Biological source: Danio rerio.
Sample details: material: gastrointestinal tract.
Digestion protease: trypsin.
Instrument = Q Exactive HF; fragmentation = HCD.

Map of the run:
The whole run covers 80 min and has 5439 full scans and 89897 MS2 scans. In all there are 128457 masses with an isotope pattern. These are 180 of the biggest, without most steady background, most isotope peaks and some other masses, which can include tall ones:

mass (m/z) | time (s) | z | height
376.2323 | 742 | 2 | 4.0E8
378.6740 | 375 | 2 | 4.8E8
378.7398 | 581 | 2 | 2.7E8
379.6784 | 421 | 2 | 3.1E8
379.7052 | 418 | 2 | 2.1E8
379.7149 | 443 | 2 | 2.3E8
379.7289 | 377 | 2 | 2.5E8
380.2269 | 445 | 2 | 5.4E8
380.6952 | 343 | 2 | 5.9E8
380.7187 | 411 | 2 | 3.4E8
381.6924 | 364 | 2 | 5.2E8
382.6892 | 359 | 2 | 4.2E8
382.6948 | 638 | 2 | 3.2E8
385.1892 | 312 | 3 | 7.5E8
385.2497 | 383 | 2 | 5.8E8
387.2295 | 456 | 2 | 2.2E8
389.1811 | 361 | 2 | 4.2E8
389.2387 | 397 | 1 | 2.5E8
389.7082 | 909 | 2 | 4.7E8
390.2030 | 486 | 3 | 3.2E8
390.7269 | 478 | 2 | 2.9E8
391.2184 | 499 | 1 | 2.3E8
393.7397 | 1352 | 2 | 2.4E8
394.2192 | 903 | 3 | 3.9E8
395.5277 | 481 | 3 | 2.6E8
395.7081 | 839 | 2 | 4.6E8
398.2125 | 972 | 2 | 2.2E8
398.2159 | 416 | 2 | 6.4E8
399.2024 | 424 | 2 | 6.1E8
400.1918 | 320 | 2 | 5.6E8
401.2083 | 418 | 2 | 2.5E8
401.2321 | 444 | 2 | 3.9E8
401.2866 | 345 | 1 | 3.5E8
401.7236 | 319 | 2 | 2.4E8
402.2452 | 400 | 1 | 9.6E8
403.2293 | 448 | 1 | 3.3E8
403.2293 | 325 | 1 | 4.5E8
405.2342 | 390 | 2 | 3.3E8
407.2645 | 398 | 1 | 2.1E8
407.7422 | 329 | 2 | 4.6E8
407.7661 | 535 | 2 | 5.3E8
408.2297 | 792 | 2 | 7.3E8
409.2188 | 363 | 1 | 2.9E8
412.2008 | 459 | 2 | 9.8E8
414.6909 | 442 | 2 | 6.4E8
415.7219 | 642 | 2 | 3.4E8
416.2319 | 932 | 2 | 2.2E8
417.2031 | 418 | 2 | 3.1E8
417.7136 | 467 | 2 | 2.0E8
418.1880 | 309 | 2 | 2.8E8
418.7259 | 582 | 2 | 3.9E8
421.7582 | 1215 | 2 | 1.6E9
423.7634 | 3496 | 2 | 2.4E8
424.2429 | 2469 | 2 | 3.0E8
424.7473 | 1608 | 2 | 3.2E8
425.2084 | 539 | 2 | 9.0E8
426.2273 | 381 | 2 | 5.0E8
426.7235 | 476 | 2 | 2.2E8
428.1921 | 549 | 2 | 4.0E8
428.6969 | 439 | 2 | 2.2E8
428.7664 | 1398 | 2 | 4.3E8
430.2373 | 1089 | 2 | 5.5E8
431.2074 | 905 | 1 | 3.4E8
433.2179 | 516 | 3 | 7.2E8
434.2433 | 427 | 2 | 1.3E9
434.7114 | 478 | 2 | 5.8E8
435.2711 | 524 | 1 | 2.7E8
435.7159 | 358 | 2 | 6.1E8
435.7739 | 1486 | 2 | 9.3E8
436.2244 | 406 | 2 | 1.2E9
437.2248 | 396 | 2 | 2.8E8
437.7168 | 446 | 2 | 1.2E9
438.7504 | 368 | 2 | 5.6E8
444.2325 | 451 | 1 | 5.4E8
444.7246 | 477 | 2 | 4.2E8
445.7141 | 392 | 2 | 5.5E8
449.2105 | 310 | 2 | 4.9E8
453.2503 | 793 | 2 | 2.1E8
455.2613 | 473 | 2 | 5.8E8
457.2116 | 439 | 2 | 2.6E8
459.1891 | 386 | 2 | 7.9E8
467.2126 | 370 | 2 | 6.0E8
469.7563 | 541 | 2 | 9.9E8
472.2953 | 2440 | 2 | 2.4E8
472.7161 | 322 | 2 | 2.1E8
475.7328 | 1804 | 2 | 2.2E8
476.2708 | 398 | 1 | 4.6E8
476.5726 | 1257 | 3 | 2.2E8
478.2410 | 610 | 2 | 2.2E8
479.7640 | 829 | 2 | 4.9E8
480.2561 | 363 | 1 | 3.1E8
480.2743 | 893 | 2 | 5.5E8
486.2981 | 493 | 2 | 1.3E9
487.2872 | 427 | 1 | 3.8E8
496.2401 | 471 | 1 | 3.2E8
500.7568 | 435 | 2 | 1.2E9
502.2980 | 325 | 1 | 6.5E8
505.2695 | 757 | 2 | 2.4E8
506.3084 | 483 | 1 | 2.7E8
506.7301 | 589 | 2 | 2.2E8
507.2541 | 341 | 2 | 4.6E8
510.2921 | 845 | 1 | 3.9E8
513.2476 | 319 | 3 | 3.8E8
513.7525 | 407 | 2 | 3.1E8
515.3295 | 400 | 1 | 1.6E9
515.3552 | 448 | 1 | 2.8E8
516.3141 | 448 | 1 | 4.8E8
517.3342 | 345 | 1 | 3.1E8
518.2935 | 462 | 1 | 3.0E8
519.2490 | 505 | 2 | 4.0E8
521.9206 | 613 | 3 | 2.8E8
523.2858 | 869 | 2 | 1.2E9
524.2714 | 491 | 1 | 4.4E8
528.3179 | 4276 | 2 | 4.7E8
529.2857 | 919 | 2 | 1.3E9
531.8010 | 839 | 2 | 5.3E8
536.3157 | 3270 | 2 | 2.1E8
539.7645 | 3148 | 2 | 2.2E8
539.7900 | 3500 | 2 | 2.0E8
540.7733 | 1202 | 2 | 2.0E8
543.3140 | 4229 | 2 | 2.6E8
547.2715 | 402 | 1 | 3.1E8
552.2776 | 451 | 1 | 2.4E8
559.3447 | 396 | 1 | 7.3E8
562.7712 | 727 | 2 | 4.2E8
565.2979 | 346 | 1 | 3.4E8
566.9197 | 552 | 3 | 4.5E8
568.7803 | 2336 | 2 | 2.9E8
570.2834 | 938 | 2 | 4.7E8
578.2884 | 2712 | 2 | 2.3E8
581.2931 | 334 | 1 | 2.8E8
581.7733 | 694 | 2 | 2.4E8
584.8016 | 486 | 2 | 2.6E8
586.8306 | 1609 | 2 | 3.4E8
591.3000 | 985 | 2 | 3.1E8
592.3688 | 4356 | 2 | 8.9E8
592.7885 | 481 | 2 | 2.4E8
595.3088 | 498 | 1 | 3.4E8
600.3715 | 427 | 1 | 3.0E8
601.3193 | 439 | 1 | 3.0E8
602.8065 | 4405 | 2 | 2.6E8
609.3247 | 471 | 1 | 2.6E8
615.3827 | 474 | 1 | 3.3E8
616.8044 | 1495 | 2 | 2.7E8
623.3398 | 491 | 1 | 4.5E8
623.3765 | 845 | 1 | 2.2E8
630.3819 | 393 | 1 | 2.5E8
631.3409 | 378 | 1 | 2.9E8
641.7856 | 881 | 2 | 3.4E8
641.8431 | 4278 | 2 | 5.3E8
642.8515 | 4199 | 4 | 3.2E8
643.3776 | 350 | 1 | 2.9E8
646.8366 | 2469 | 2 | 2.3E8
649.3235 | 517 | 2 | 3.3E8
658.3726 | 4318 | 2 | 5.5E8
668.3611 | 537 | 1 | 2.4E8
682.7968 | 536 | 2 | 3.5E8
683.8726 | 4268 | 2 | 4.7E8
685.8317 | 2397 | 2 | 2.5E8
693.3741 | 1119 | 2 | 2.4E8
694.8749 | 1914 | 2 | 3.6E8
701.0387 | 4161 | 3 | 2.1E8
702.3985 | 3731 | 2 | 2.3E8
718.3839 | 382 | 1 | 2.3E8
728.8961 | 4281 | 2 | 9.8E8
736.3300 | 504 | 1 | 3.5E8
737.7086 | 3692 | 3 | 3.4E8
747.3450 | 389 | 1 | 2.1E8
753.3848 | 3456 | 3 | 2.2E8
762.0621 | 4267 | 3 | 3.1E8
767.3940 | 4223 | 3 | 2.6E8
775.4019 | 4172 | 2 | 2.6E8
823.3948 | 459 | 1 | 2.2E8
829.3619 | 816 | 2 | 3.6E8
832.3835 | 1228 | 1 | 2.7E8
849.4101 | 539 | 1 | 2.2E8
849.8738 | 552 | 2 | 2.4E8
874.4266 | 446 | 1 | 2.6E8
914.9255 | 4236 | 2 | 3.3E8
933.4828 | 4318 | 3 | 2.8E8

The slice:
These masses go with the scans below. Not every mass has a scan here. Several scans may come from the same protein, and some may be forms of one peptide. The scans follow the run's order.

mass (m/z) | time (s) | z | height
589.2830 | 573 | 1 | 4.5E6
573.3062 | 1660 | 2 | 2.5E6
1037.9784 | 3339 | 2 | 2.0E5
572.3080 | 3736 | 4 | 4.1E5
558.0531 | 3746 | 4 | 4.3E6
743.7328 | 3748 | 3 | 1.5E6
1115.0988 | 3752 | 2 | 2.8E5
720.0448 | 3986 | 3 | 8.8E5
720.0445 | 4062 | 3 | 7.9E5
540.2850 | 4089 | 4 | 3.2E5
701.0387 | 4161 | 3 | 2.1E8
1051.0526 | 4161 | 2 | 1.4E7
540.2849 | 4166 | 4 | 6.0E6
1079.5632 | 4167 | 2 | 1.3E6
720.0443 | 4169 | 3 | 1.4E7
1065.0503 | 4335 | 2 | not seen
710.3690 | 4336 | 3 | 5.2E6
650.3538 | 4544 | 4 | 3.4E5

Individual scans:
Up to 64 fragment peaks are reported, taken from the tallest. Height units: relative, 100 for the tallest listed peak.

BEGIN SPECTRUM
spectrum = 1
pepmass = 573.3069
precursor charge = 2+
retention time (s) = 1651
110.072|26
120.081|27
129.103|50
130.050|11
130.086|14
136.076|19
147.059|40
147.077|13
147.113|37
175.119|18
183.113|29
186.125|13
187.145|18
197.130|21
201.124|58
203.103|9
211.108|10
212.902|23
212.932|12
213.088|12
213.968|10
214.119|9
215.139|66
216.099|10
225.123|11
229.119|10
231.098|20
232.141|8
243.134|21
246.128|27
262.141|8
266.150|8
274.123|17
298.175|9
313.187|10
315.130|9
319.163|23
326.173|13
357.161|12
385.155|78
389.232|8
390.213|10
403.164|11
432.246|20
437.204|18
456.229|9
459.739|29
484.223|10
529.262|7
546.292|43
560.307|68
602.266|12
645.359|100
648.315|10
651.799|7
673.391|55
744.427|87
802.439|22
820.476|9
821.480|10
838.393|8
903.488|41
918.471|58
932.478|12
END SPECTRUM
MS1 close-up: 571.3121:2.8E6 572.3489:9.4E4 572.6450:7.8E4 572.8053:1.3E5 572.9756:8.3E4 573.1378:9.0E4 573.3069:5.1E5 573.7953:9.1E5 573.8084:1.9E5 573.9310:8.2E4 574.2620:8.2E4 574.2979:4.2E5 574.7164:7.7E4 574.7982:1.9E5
Explained peaks:
ion	m/z
y5	560.31
a2	215.14
y6	673.39
y1-H2O	129.10
y8	903.49
y1	147.11
y7	802.44
b2	243.13
y1-NH3	130.09
b3-H2O	326.17
b2-H2O	225.12
int GEQ	315.13
Rank 1: ELTELGEQVK (prob. 99%)
From: Apolipoprotein A-Ib (apoa1b, A0A0R4IKF0)

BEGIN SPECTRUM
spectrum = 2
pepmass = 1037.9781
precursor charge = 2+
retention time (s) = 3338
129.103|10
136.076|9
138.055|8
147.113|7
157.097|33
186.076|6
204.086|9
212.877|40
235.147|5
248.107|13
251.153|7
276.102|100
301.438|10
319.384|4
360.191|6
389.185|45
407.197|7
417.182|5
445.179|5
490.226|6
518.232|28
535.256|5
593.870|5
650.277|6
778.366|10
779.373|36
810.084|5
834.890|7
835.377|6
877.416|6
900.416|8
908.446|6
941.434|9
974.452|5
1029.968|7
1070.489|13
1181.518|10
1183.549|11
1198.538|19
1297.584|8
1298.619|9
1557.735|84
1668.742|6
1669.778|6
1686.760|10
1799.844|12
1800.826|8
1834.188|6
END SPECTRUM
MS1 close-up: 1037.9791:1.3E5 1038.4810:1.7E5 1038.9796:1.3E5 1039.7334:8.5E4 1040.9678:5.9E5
Explained peaks:
ion	m/z
b2	276.10
y12	1557.74
b3	389.19
y12^2+	779.37
b4	518.23
y9	1198.54
y8	1070.49
a2	248.11
y14	1799.84
y13	1686.76
y9-NH3	1181.52
y6	778.37
y1-H2O	129.10
imm. Y	136.08
y7	941.43
b10	1297.58
b14^2+	900.42
y3	407.20
y1	147.11
b13^2+	834.89
b7	877.42
y5	650.28
b13	1668.74
y13-NH3^2+	835.38
int PYV	360.19
y4	535.26
Rank 1: [+43.0058]-TMLEPYVQEYKDQMEK (prob. 80%)
From: Apolipoprotein A-Ib (apoa1b, A0A0R4IKF0), if the peptide is right

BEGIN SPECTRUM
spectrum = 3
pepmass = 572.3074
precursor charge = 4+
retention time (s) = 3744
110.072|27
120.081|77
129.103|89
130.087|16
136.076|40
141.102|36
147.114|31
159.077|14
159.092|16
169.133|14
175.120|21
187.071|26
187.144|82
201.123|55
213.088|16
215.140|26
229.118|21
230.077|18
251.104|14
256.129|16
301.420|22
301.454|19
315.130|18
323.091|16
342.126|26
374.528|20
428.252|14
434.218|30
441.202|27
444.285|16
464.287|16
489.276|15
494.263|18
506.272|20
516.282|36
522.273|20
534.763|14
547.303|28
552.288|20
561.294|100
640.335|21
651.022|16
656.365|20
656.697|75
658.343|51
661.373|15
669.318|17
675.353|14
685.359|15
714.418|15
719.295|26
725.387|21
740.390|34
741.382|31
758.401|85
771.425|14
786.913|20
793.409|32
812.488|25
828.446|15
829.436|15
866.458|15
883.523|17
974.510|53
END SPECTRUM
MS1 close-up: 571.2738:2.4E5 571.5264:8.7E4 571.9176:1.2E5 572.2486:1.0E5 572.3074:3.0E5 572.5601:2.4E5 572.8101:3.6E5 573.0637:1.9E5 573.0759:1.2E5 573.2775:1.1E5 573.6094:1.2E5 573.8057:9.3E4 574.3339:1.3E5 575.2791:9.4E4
Explained peaks:
ion	m/z
y1-H2O	129.10
y13^2+	758.40
imm. F	120.08
y8	974.51
b5	658.34
b13^3+	516.28
y6	740.39
y1	147.11
imm. H	110.07
b5-H2O	640.34
y11-H2O^2+	656.37
int GEQ	315.13
y4	464.29
y1-NH3	130.09
b7	828.45
b3	428.25
b6	771.43
b9-NH3^2+	534.76
Rank 1: KE[+57.0215]LTELGEQVKPHFEGIFK (prob. 20%); K[+57.0215]ELTELGEQVKPHFEGIFK (prob. 10%)
From: Apolipoprotein A-Ib (apoa1b, A0A0R4IKF0), if the peptide is right

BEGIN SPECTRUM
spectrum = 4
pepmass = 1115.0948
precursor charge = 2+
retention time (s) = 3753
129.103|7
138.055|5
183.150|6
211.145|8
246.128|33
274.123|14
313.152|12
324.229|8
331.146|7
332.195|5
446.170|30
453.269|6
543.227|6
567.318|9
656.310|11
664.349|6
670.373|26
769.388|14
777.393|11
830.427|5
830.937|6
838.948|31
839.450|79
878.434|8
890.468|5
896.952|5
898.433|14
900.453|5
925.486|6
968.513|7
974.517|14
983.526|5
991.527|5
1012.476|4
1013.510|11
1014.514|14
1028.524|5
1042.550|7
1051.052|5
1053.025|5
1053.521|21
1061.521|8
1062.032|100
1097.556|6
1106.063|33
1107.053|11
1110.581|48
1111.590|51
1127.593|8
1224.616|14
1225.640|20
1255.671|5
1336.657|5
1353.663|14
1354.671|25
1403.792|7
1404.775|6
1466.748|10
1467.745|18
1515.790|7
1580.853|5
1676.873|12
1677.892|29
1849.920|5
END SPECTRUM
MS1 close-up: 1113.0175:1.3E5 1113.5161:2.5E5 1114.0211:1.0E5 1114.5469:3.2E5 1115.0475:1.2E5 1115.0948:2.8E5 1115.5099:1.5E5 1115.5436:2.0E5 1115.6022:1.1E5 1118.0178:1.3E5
Explained peaks:
ion	m/z
b10-NH3 iso1	1111.59
b10-NH3	1110.58
y8	974.52
b10	1127.59
y18-NH3^2+	1042.55
y1-H2O	129.10
b17^2+	968.51
y13	1515.79
y18^2+	1051.05
b9	1028.52
b11	1255.67
Rank 1: KELTELGEQVKPHFEGIFK (prob. 90%)
From: Apolipoprotein A-Ib (apoa1b, A0A0R4IKF0)

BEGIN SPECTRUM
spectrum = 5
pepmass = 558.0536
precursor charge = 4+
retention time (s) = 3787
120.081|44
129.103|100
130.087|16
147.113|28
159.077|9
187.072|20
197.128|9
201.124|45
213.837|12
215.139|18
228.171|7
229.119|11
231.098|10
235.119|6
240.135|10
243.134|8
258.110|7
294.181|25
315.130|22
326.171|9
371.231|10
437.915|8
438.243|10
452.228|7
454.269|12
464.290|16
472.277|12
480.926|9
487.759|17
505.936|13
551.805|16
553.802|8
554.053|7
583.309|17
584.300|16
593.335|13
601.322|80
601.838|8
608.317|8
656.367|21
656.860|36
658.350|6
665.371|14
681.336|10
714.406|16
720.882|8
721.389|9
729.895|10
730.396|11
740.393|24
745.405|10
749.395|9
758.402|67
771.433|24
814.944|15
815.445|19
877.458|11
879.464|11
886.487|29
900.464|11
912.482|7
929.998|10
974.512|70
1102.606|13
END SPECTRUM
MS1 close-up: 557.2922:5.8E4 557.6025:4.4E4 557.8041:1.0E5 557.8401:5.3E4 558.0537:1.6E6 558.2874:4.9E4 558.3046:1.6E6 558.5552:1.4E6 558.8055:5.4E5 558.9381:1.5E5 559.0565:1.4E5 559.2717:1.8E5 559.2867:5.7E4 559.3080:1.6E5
Explained peaks:
ion	m/z
y1-H2O	129.10
b5	601.32
y8	974.51
y13^2+	758.40
imm. F	120.08
y11-NH3^2+	656.86
y1	147.11
y2	294.18
y6	740.39
b7	771.43
int GEQ	315.13
y11-H2O^2+	656.37
int GE	187.07
y14^2+ iso1	815.45
int LT	215.14
y8^2+	487.76
b5-H2O	583.31
y1-NH3	130.09
y4	464.29
y9^2+	551.81
b5-NH3	584.30
b6	714.41
y14^2+	814.94
y11^2+	665.37
y13^3+	505.94
y5	593.34
y9	1102.61
b4	472.28
b4-H2O	454.27
b8	900.46
y15^2+	879.46
y12^2+ iso1	730.40
y7	877.46
y12^2+	729.90
int PHFEGI	681.34
b13^2+	745.41
b2-H2O	240.14
b3	371.23
y16^2+	930.00
int TE	231.10
int LT-H2O	197.13
int GE-CO	159.08
y13-H2O^2+	749.40
y12-H2O^2+ iso1	721.39
y12-H2O^2+	720.88
prec-NH3^4+	553.80
b16^3+	608.32
int EL	243.13
int VK	228.17
prec-NH3^4+ iso1	554.05
int EQ	258.11
int PH	235.12
Rank 1: KELTELGEQVKPHFEGIFK (prob. 99%)
From: Apolipoprotein A-Ib (apoa1b, A0A0R4IKF0)

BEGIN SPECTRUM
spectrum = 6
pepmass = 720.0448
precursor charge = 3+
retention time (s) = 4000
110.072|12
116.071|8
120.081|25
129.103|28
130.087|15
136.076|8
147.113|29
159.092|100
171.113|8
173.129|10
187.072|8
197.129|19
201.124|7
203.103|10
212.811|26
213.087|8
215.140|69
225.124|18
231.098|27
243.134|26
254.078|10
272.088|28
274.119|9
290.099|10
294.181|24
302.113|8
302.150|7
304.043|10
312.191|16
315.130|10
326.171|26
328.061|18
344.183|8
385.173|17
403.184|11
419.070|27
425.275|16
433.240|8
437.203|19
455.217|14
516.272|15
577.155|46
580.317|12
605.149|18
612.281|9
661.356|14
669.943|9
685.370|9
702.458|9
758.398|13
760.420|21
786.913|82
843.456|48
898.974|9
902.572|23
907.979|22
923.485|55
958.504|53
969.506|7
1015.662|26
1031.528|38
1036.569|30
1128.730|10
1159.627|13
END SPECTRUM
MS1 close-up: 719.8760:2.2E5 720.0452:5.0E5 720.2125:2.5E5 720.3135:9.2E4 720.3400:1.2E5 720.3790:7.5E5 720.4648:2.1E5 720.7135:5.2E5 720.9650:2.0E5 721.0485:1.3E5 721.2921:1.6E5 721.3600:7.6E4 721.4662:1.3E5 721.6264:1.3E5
Relative to scan 5, the neutral mass is about 71.07 Da lighter. Recurring here: scan 5's y1 and y2. Shifted by that mass, divided by the ion's charge: scan 5's y9 to 1031.53 (y8 here), y9^2+ to 516.27 (y8^2+ here).
Explained peaks:
ion	m/z
y13^2+	786.91
a2	215.14
y16^2+	958.50
y14^2+	843.46
y8	1031.53
y1	147.11
y1-H2O	129.10
int TE	231.10
b3-H2O	326.17
b2	243.13
imm. F	120.08
y2	294.18
y15^2+	907.98
b2-H2O	225.12
y8^2+	516.27
y1-NH3	130.09
b4-H2O	455.22
y9	1159.63
y12^2+	758.40
imm. H	110.07
y9^2+	580.32
int GEQ	315.13
int TE-CO	203.10
y15-H2O^2+	898.97
y11-NH3^2+	685.37
int TE-H2O	213.09
b3	344.18
int LG	171.11
int GE	187.07
Rank 1: ELTELGEQVKPH[+57.0215]FEGIFK (prob. 50%); ELTELGEQVKPHFE[+57.0215]GIFK (prob. 20%)
From: Apolipoprotein A-Ib (apoa1b, A0A0R4IKF0), if the peptide is right

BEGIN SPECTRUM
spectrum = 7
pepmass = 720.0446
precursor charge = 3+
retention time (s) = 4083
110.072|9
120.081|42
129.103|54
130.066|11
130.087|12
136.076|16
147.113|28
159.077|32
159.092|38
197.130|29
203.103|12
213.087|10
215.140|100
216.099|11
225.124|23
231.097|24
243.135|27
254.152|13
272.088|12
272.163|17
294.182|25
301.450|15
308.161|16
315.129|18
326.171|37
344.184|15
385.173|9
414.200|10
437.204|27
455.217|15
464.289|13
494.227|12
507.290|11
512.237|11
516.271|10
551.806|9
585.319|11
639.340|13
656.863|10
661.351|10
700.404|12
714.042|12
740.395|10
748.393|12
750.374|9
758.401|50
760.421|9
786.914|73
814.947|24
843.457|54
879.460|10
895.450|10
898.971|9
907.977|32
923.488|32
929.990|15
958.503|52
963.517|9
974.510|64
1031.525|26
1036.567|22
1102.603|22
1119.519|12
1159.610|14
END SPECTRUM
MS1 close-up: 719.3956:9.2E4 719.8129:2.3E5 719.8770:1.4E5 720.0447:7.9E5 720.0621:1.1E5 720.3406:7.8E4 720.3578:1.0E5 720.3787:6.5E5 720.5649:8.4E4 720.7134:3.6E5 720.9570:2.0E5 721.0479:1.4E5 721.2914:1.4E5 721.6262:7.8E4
Compared with scan 5, this peptide measures about 71.07 Da lighter. Shared peaks include that scan's y1, y2, y4, y6, y8, y9 and y9^2+.
Explained peaks:
ion	m/z
a2	215.14
y13^2+	786.91
y8	974.51
y14^2+	843.46
y1-H2O	129.10
y16^2+	958.50
y12^2+	758.40
imm. F	120.08
b3-H2O	326.17
y15^2+	907.98
y1	147.11
b2	243.14
y2	294.18
int TE	231.10
b2-H2O	225.12
y9	1102.60
int E[+57.0215]Q	315.13
b4-H2O	455.22
b3	344.18
y4	464.29
y16^3+	639.34
y1-NH3	130.09
prec-H2O^3+	714.04
int TE-CO	203.10
y11-NH3^2+	656.86
int E[+57.0215]QV	414.20
y6	740.40
int TE-H2O	213.09
y15-H2O^2+	898.97
y9^2+	551.81
imm. H	110.07
Rank 1: ELTELGE[+57.0215]QVKPHFEGIFK (prob. 60%); ELTE[+57.0215]LGEQVKPHFEGIFK (prob. 5%)
From: Apolipoprotein A-Ib (apoa1b, A0A0R4IKF0), if the peptide is right

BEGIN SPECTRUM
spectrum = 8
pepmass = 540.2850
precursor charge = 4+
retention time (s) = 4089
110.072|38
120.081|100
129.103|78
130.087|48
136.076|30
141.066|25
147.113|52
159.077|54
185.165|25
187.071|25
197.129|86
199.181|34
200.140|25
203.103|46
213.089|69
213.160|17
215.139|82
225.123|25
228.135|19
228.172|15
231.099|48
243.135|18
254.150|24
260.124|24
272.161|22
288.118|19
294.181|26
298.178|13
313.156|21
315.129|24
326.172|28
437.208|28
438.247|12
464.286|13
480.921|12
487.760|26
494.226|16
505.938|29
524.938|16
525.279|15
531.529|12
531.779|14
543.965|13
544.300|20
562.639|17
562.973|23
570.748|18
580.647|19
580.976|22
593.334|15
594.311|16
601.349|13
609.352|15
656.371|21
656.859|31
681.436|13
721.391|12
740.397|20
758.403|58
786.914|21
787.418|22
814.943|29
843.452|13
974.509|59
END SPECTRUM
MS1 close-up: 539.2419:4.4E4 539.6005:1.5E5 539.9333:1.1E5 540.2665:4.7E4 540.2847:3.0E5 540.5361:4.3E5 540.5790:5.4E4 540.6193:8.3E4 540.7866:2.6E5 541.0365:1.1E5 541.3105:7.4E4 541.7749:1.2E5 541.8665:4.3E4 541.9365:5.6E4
Explained peaks:
ion	m/z
imm. F	120.08
a2	215.14
y1-H2O	129.10
int TE-H2O	213.09
y8	974.51
y12^2+	758.40
int EG-CO	159.08
y1	147.11
y1-NH3	130.09
int TE	231.10
int TE-CO	203.10
imm. H	110.07
y11-NH3^2+	656.86
y12^3+	505.94
b3-H2O	326.17
y2	294.18
y8^2+	487.76
b2-H2O	225.12
int EG	187.07
int QV-CO	200.14
int E[+57.0215]Q	315.13
y14^3+ iso1	562.97
y13^2+ iso1	787.42
y13^2+	786.91
y11-H2O^2+	656.37
y6	740.40
int QV	228.14
b2	243.14
y14^3+	562.64
int VK	228.17
y5	593.33
y14^2+	843.45
y4	464.29
Rank 1: ELTELGE[+57.0215]QVKPHFEGIFK (prob. 35%); ELTELGEQVK[+57.0215]PHFEGIFK (prob. 20%); ELTE[+57.0215]LGEQVKPHFEGIFK (prob. 20%)
From: Apolipoprotein A-Ib (apoa1b, A0A0R4IKF0), if the peptide is right

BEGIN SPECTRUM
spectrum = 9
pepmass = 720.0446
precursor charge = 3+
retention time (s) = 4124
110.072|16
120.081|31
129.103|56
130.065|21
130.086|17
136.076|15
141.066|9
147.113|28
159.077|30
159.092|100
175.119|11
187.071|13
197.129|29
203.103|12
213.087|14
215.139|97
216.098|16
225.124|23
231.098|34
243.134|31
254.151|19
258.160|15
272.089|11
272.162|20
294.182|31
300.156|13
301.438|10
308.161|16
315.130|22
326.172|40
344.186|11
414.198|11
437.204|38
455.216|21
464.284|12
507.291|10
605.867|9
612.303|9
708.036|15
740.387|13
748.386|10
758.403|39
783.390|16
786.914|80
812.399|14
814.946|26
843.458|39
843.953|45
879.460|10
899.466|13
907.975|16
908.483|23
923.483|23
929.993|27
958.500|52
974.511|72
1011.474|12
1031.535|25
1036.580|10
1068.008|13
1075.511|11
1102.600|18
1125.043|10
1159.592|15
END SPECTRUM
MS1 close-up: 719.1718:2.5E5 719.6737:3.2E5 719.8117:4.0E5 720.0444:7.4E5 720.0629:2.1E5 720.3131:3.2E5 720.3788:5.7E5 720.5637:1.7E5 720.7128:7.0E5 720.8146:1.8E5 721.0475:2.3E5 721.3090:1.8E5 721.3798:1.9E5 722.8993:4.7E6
Relative to scan 5, the neutral mass is about 71.07 Da lighter. Recurring here: scan 5's y1, y2, y4, y8 and y9.
Explained peaks:
ion	m/z
a2	215.14
y13^2+	786.91
y8	974.51
y1-H2O	129.10
y16^2+	958.50
y14^2+ iso1	843.95
b3-H2O	326.17
y12^2+	758.40
y14^2+	843.46
int TE	231.10
b2	243.13
y2	294.18
imm. F	120.08
int EG-CO	159.08
y1	147.11
b2-H2O	225.12
y15^2+ iso1	908.48
int E[+57.0215]Q	315.13
b4-H2O	455.22
y9	1102.60
y1-NH3	130.09
y15^2+	907.98
imm. H	110.07
int TE-H2O	213.09
int ELG	300.16
int EG	187.07
y15-NH3^2+	899.47
y4	464.28
int TE-CO	203.10
int E[+57.0215]QV	414.20
b3	344.19
Rank 1: ELTELGE[+57.0215]QVKPHFEGIFK (prob. 65%)
From: Apolipoprotein A-Ib (apoa1b, A0A0R4IKF0), if the peptide is right

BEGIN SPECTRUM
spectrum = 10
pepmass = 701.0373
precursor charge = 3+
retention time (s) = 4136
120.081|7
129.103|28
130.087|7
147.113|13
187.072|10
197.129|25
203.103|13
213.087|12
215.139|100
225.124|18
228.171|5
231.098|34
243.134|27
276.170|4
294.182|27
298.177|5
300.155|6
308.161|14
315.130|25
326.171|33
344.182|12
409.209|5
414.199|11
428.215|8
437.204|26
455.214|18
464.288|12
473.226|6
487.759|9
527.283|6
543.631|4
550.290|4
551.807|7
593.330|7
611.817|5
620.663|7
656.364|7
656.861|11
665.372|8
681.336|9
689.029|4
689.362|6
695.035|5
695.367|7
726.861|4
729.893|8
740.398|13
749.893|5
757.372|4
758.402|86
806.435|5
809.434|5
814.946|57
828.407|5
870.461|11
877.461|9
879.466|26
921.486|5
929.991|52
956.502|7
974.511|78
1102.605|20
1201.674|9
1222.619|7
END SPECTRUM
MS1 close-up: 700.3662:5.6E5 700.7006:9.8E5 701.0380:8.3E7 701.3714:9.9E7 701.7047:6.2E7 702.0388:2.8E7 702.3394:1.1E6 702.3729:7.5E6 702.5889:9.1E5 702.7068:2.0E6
Against scan 5, the neutral mass is about 128.10 Da lighter. Shared peaks include scan 5's y9, y9^2+, y11^2+, y12^2+, y13^2+, y14^2+, y15^2+ and y16^2+. Moved by the same mass: scan 5's b3 to 243.13 (b2 here), b4 to 344.18 (b3 here), b5 to 473.23 (b4 here).
Explained peaks:
ion	m/z
a2	215.14
y13^2+	758.40
y8	974.51
y14^2+	814.95
y16^2+	929.99
int TE	231.10
b3-H2O	326.17
y1-H2O	129.10
b2	243.13
y2	294.18
y15^2+	879.47
int GEQ	315.13
y9	1102.61
b4-H2O	455.21
b2-H2O	225.12
y1	147.11
int TE-CO	203.10
y6	740.40
b3	344.18
int TE-H2O	213.09
y4	464.29
int GEQV	414.20
y11-NH3^2+	656.86
y15-H2O^2+	870.46
int GE	187.07
y10	1201.67
y7	877.46
int PHFEGI	681.34
y8^2+	487.76
y12^2+	729.89
y11^2+	665.37
int LGEQ	428.22
y5	593.33
imm. F	120.08
y9^2+	551.81
y1-NH3	130.09
prec-NH3^3+	695.37
y11-H2O^2+	656.36
y8-H2O	956.50
b4	473.23
int ELG	300.16
y13-NH3^2+	749.89
y14-NH3^2+	806.44
prec-H2O^3+	695.04
y16-NH3^2+	921.49
int VK	228.17
y2-H2O	276.17
Rank 1: ELTELGEQVKPHFEGIFK (prob. 99%)
From: Apolipoprotein A-Ib (apoa1b, A0A0R4IKF0)

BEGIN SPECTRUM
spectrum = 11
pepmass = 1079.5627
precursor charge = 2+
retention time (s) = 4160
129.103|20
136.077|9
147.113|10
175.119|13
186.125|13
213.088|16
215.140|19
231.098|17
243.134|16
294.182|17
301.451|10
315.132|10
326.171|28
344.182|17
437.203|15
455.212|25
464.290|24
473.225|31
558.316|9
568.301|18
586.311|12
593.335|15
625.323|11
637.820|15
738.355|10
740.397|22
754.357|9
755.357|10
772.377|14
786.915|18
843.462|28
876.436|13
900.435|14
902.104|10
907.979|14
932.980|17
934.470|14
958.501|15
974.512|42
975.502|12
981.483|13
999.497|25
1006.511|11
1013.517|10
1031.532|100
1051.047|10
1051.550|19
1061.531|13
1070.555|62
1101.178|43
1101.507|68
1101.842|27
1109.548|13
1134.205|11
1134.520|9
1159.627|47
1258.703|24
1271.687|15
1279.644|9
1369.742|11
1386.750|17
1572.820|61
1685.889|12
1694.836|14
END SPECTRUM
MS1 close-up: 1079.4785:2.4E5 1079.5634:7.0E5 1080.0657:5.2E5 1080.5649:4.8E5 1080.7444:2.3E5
Against scan 10, this peptide measures about 57.02 Da heavier. The peaks in common include scan 10's b2, b3, b4, y1, y2, y4, y5 and y6. Moved by the same mass, divided by the ion's charge: scan 10's y7 to 934.47, y8 to 1031.53, y9 to 1159.63, y10 to 1258.70, y13^2+ to 786.92.
Explained peaks:
ion	m/z
y8	1031.53
prec-H2O^2+	1070.56
y13	1572.82
y9	1159.63
b4	473.23
b3-H2O	326.17
y14^2+	843.46
b9	999.50
b4-H2O	455.21
y4	464.29
y10	1258.70
y6	740.40
y1-H2O	129.10
a2	215.14
y13^2+	786.92
b5-H2O	568.30
int TE	231.10
b16^2+	932.98
y11	1386.75
b3	344.18
y2	294.18
b2	243.13
int TE-H2O	213.09
y16^2+	958.50
y5	593.34
b8	900.44
y7	934.47
b7	772.38
y15^2+	907.98
b14	1694.84
b15^2+	876.44
b9-H2O	981.48
b5	586.31
y14	1685.89
b6-H2O	625.32
b17^2+	1006.51
y11-NH3	1369.74
y8-H2O	1013.52
int PH[+57.0215]FEGI	738.36
y1	147.11
int GEQ	315.13
b7-H2O	754.36
a5	558.32
Rank 1: ELTELGEQVKPH[+57.0215]FEGIFK (prob. 75%)
From: Apolipoprotein A-Ib (apoa1b, A0A0R4IKF0), if the peptide is right

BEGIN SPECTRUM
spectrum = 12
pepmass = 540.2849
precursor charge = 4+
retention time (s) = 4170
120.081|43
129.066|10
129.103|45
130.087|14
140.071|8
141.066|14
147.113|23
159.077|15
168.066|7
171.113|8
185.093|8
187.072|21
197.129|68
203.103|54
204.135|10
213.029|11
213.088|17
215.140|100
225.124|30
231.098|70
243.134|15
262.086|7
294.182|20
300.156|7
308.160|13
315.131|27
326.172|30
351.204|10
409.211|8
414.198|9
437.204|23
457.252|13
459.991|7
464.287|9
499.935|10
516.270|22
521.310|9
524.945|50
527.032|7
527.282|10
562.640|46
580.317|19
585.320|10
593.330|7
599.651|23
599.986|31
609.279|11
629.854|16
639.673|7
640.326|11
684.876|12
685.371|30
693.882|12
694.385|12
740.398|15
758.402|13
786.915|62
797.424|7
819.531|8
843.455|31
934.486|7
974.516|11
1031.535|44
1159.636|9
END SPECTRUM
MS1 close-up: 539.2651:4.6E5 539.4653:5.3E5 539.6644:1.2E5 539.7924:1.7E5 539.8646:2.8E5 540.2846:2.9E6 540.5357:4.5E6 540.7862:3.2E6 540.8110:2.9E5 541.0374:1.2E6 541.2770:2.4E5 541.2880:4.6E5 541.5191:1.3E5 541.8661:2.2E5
Relative to scan 10, the neutral mass is about 57.02 Da heavier. The peaks in common include scan 10's b2, y1, y2, y4, y5 and y6. Moved by the same mass, divided by the ion's charge: that scan's y7 to 934.49, y8 to 1031.54, y8^2+ to 516.27, y9 to 1159.64, y9^2+ to 580.32.
Explained peaks:
ion	m/z
a2	215.14
int TE	231.10
y13^2+	786.92
int TE-CO	203.10
y13^3+	524.95
y14^3+	562.64
y1-H2O	129.10
y8	1031.54
imm. F	120.08
y14^2+	843.46
b3-H2O	326.17
b2-H2O	225.12
y11-NH3^2+	685.37
int GEQ	315.13
y1	147.11
y8^2+	516.27
int GE	187.07
y2	294.18
y9^2+	580.32
int TE-H2O	213.09
y10^2+	629.85
y6	740.40
int GE-CO	159.08
b2	243.13
y1-NH3	130.09
y12^2+	758.40
y11^2+ iso1	694.39
y11^2+	693.88
y11-H2O^2+	684.88
y3^2+	204.14
int GEQV	414.20
y9	1159.64
y4	464.29
int LG	171.11
int ELG	300.16
y5	593.33
y7	934.49
Rank 1: ELTELGEQVKPH[+57.0215]FEGIFK (prob. 75%)
From: Apolipoprotein A-Ib (apoa1b, A0A0R4IKF0), if the peptide is right

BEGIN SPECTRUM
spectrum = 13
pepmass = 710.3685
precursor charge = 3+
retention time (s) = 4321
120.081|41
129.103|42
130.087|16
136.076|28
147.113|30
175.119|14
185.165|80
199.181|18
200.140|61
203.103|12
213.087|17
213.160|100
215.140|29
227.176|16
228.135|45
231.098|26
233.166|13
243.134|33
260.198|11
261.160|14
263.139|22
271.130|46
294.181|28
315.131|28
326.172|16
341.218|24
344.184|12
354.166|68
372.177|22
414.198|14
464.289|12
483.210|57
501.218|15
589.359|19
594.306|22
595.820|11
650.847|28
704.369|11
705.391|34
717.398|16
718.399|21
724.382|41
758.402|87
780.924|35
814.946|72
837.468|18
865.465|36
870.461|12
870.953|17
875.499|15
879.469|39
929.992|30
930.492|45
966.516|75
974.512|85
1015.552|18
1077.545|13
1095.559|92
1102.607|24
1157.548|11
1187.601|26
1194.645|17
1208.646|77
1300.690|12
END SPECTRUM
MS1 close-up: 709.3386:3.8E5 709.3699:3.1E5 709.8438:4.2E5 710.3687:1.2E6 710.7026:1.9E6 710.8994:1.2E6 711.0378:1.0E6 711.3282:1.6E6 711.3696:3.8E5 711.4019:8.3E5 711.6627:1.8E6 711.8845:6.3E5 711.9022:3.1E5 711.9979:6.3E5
Relative to scan 10, the neutral mass is about 27.99 Da heavier. Recurring here: that scan's y2, y4, y8, y9, y13^2+, y14^2+, y15^2+ and y16^2+. Shifted by that mass: scan 10's b2 to 271.13, b3 to 372.18, b4 to 501.22.
Explained peaks:
ion	m/z
y13^2+	758.40
y8	974.51
y14^2+	814.95
b3-H2O	354.17
b4-H2O	483.21
b2	271.13
y16^2+ iso1	930.49
y1-H2O	129.10
imm. F	120.08
y15^2+	879.47
a2	243.13
y16^2+	929.99
y1	147.11
y2	294.18
int GEQ	315.13
y9	1102.61
b3	372.18
y15-NH3^2+	870.95
y1-NH3	130.09
b4	501.22
int GEQV	414.20
y15-H2O^2+	870.46
a3	344.18
y4	464.29
prec-H2O^3+	704.37
Rank 1: [+27.9949]-ELTELGEQVKPHFEGIFK (prob. 85%)
From: Apolipoprotein A-Ib (apoa1b, A0A0R4IKF0)

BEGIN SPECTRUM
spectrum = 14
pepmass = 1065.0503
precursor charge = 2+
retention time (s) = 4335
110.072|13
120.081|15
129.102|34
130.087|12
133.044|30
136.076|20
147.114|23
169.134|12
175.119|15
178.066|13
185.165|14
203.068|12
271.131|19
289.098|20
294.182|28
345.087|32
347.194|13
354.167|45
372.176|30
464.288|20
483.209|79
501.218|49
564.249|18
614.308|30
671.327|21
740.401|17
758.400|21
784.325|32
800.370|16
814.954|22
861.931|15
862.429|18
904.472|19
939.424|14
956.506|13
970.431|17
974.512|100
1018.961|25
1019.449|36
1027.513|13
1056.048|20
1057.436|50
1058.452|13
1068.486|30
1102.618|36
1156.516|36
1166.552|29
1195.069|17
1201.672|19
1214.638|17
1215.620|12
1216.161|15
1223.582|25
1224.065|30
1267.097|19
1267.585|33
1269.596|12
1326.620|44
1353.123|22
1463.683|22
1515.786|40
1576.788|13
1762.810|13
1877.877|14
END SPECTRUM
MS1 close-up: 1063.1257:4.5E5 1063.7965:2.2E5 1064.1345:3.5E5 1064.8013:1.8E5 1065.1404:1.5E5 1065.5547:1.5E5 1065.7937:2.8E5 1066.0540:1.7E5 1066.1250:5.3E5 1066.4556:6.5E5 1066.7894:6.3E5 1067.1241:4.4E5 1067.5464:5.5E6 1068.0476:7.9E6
Same neutral mass as scan 13, at another charge and at about the same time. The peaks in common include scan 13's b4, y1, y2, y4, y8, y9, y13^2+ and y14^2+.
Explained peaks:
ion	m/z
y8	974.51
b4-H2O	483.21
b4	501.22
b3-H2O	354.17
y13	1515.79
y9	1102.62
y1-H2O	129.10
b5	614.31
b3	372.18
y2	294.18
y1	147.11
y14^2+	814.95
y13^2+	758.40
b6	671.33
prec-H2O^2+	1056.05
y4	464.29
b2	271.13
y10	1201.67
b15^2+ iso1	862.43
y6	740.40
b7	800.37
imm. F	120.08
b15^2+	861.93
y8-H2O	956.51
b9	1027.51
imm. H	110.07
y1-NH3	130.09
Rank 1: [+27.9949]-ELTELGEQVKPHFEGIFK (prob. 90%)
From: Apolipoprotein A-Ib (apoa1b, A0A0R4IKF0)

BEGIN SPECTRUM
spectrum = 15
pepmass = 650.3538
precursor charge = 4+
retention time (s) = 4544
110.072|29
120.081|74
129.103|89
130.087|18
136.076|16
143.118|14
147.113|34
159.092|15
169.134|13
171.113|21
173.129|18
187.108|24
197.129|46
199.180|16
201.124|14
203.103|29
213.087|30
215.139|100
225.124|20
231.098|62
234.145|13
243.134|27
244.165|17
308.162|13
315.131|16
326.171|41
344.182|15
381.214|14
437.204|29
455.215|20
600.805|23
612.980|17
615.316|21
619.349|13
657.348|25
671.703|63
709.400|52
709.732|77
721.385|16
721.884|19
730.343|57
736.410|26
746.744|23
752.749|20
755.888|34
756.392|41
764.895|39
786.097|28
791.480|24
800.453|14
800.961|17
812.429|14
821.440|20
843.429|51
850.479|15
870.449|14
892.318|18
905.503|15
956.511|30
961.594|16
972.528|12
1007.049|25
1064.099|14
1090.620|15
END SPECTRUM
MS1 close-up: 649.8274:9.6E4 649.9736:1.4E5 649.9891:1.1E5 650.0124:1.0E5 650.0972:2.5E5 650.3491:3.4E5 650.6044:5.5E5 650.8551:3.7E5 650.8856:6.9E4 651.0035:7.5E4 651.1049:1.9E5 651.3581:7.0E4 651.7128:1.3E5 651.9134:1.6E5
Relative to scan 10, this peptide measures about 497.30 Da heavier. Recurring here: that scan's b2, b3 and y1. Shifted by that mass, divided by the ion's charge: that scan's y2 to 791.48 (y6 here), y4 to 961.59 (y8 here), y5 to 1090.62 (y9 here), y8^2+ to 736.41 (y12^2+ here), y9^2+ to 800.45 (y13^2+ here).
Explained peaks:
ion	m/z
a2	215.14
y1-H2O	129.10
y18^3+ iso1	709.73
imm. F	120.08
y17^3+	671.70
y18^3+	709.40
b3-H2O	326.17
y1	147.11
imm. H	110.07
y20^3+	786.10
b2	243.13
y12^2+	736.41
y17^2+	1007.05
y6	791.48
b4-H2O	455.22
b2-H2O	225.12
y1-NH3	130.09
y13^2+ iso1	800.96
y8	961.59
int GEQ	315.13
y9	1090.62
b3	344.18
y15-NH3^2+	905.50
y13^2+	800.45
y10^2+	619.35
Rank 1: ELTELGEQVKPHFEGIFK[+57.0215]ALQK (prob. 70%)
From: Apolipoprotein A-Ib (apoa1b, A0A0R4IKF0), if the peptide is right

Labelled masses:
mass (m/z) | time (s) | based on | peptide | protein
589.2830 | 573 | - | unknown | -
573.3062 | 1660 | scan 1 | ELTELGEQVK | apoa1b
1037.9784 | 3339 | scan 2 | [+43.0058]-TMLEPYVQEYKDQMEK (uncertain) | apoa1b, if the peptide is right
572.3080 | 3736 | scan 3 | KE[+57.0215]LTELGEQVKPHFEGIFK (only a guess) | apoa1b, if the peptide is right
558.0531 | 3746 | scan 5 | KELTELGEQVKPHFEGIFK | apoa1b
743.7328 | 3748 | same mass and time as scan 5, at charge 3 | KELTELGEQVKPHFEGIFK | apoa1b
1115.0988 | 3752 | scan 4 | KELTELGEQVKPHFEGIFK | apoa1b
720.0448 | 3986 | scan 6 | ELTELGEQVKPH[+57.0215]FEGIFK (uncertain) | apoa1b, if the peptide is right
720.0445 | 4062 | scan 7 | ELTELGE[+57.0215]QVKPHFEGIFK (uncertain) | apoa1b, if the peptide is right
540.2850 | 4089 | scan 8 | ELTELGE[+57.0215]QVKPHFEGIFK (only a guess) | apoa1b, if the peptide is right
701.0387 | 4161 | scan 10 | ELTELGEQVKPHFEGIFK | apoa1b
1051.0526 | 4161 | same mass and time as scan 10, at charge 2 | ELTELGEQVKPHFEGIFK | apoa1b
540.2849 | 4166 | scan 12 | ELTELGEQVKPH[+57.0215]FEGIFK (uncertain) | apoa1b, if the peptide is right
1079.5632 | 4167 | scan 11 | ELTELGEQVKPH[+57.0215]FEGIFK (uncertain) | apoa1b, if the peptide is right
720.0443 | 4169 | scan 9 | ELTELGE[+57.0215]QVKPHFEGIFK (uncertain) | apoa1b, if the peptide is right
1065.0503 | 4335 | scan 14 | [+27.9949]-ELTELGEQVKPHFEGIFK | apoa1b
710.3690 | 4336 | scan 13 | [+27.9949]-ELTELGEQVKPHFEGIFK | apoa1b
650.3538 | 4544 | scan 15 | ELTELGEQVKPHFEGIFK[+57.0215]ALQK (uncertain) | apoa1b, if the peptide is right

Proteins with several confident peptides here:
- Scans 1, 4, 5, 10, 13 and 14: 3 peptides of Apolipoprotein A-Ib (apoa1b, A0A0R4IKF0). These scans cover residues 230-248 of its 257 residues. Scans 2, 3, 6, 7, 8, 9, 11, 12 and 15 may belong here too.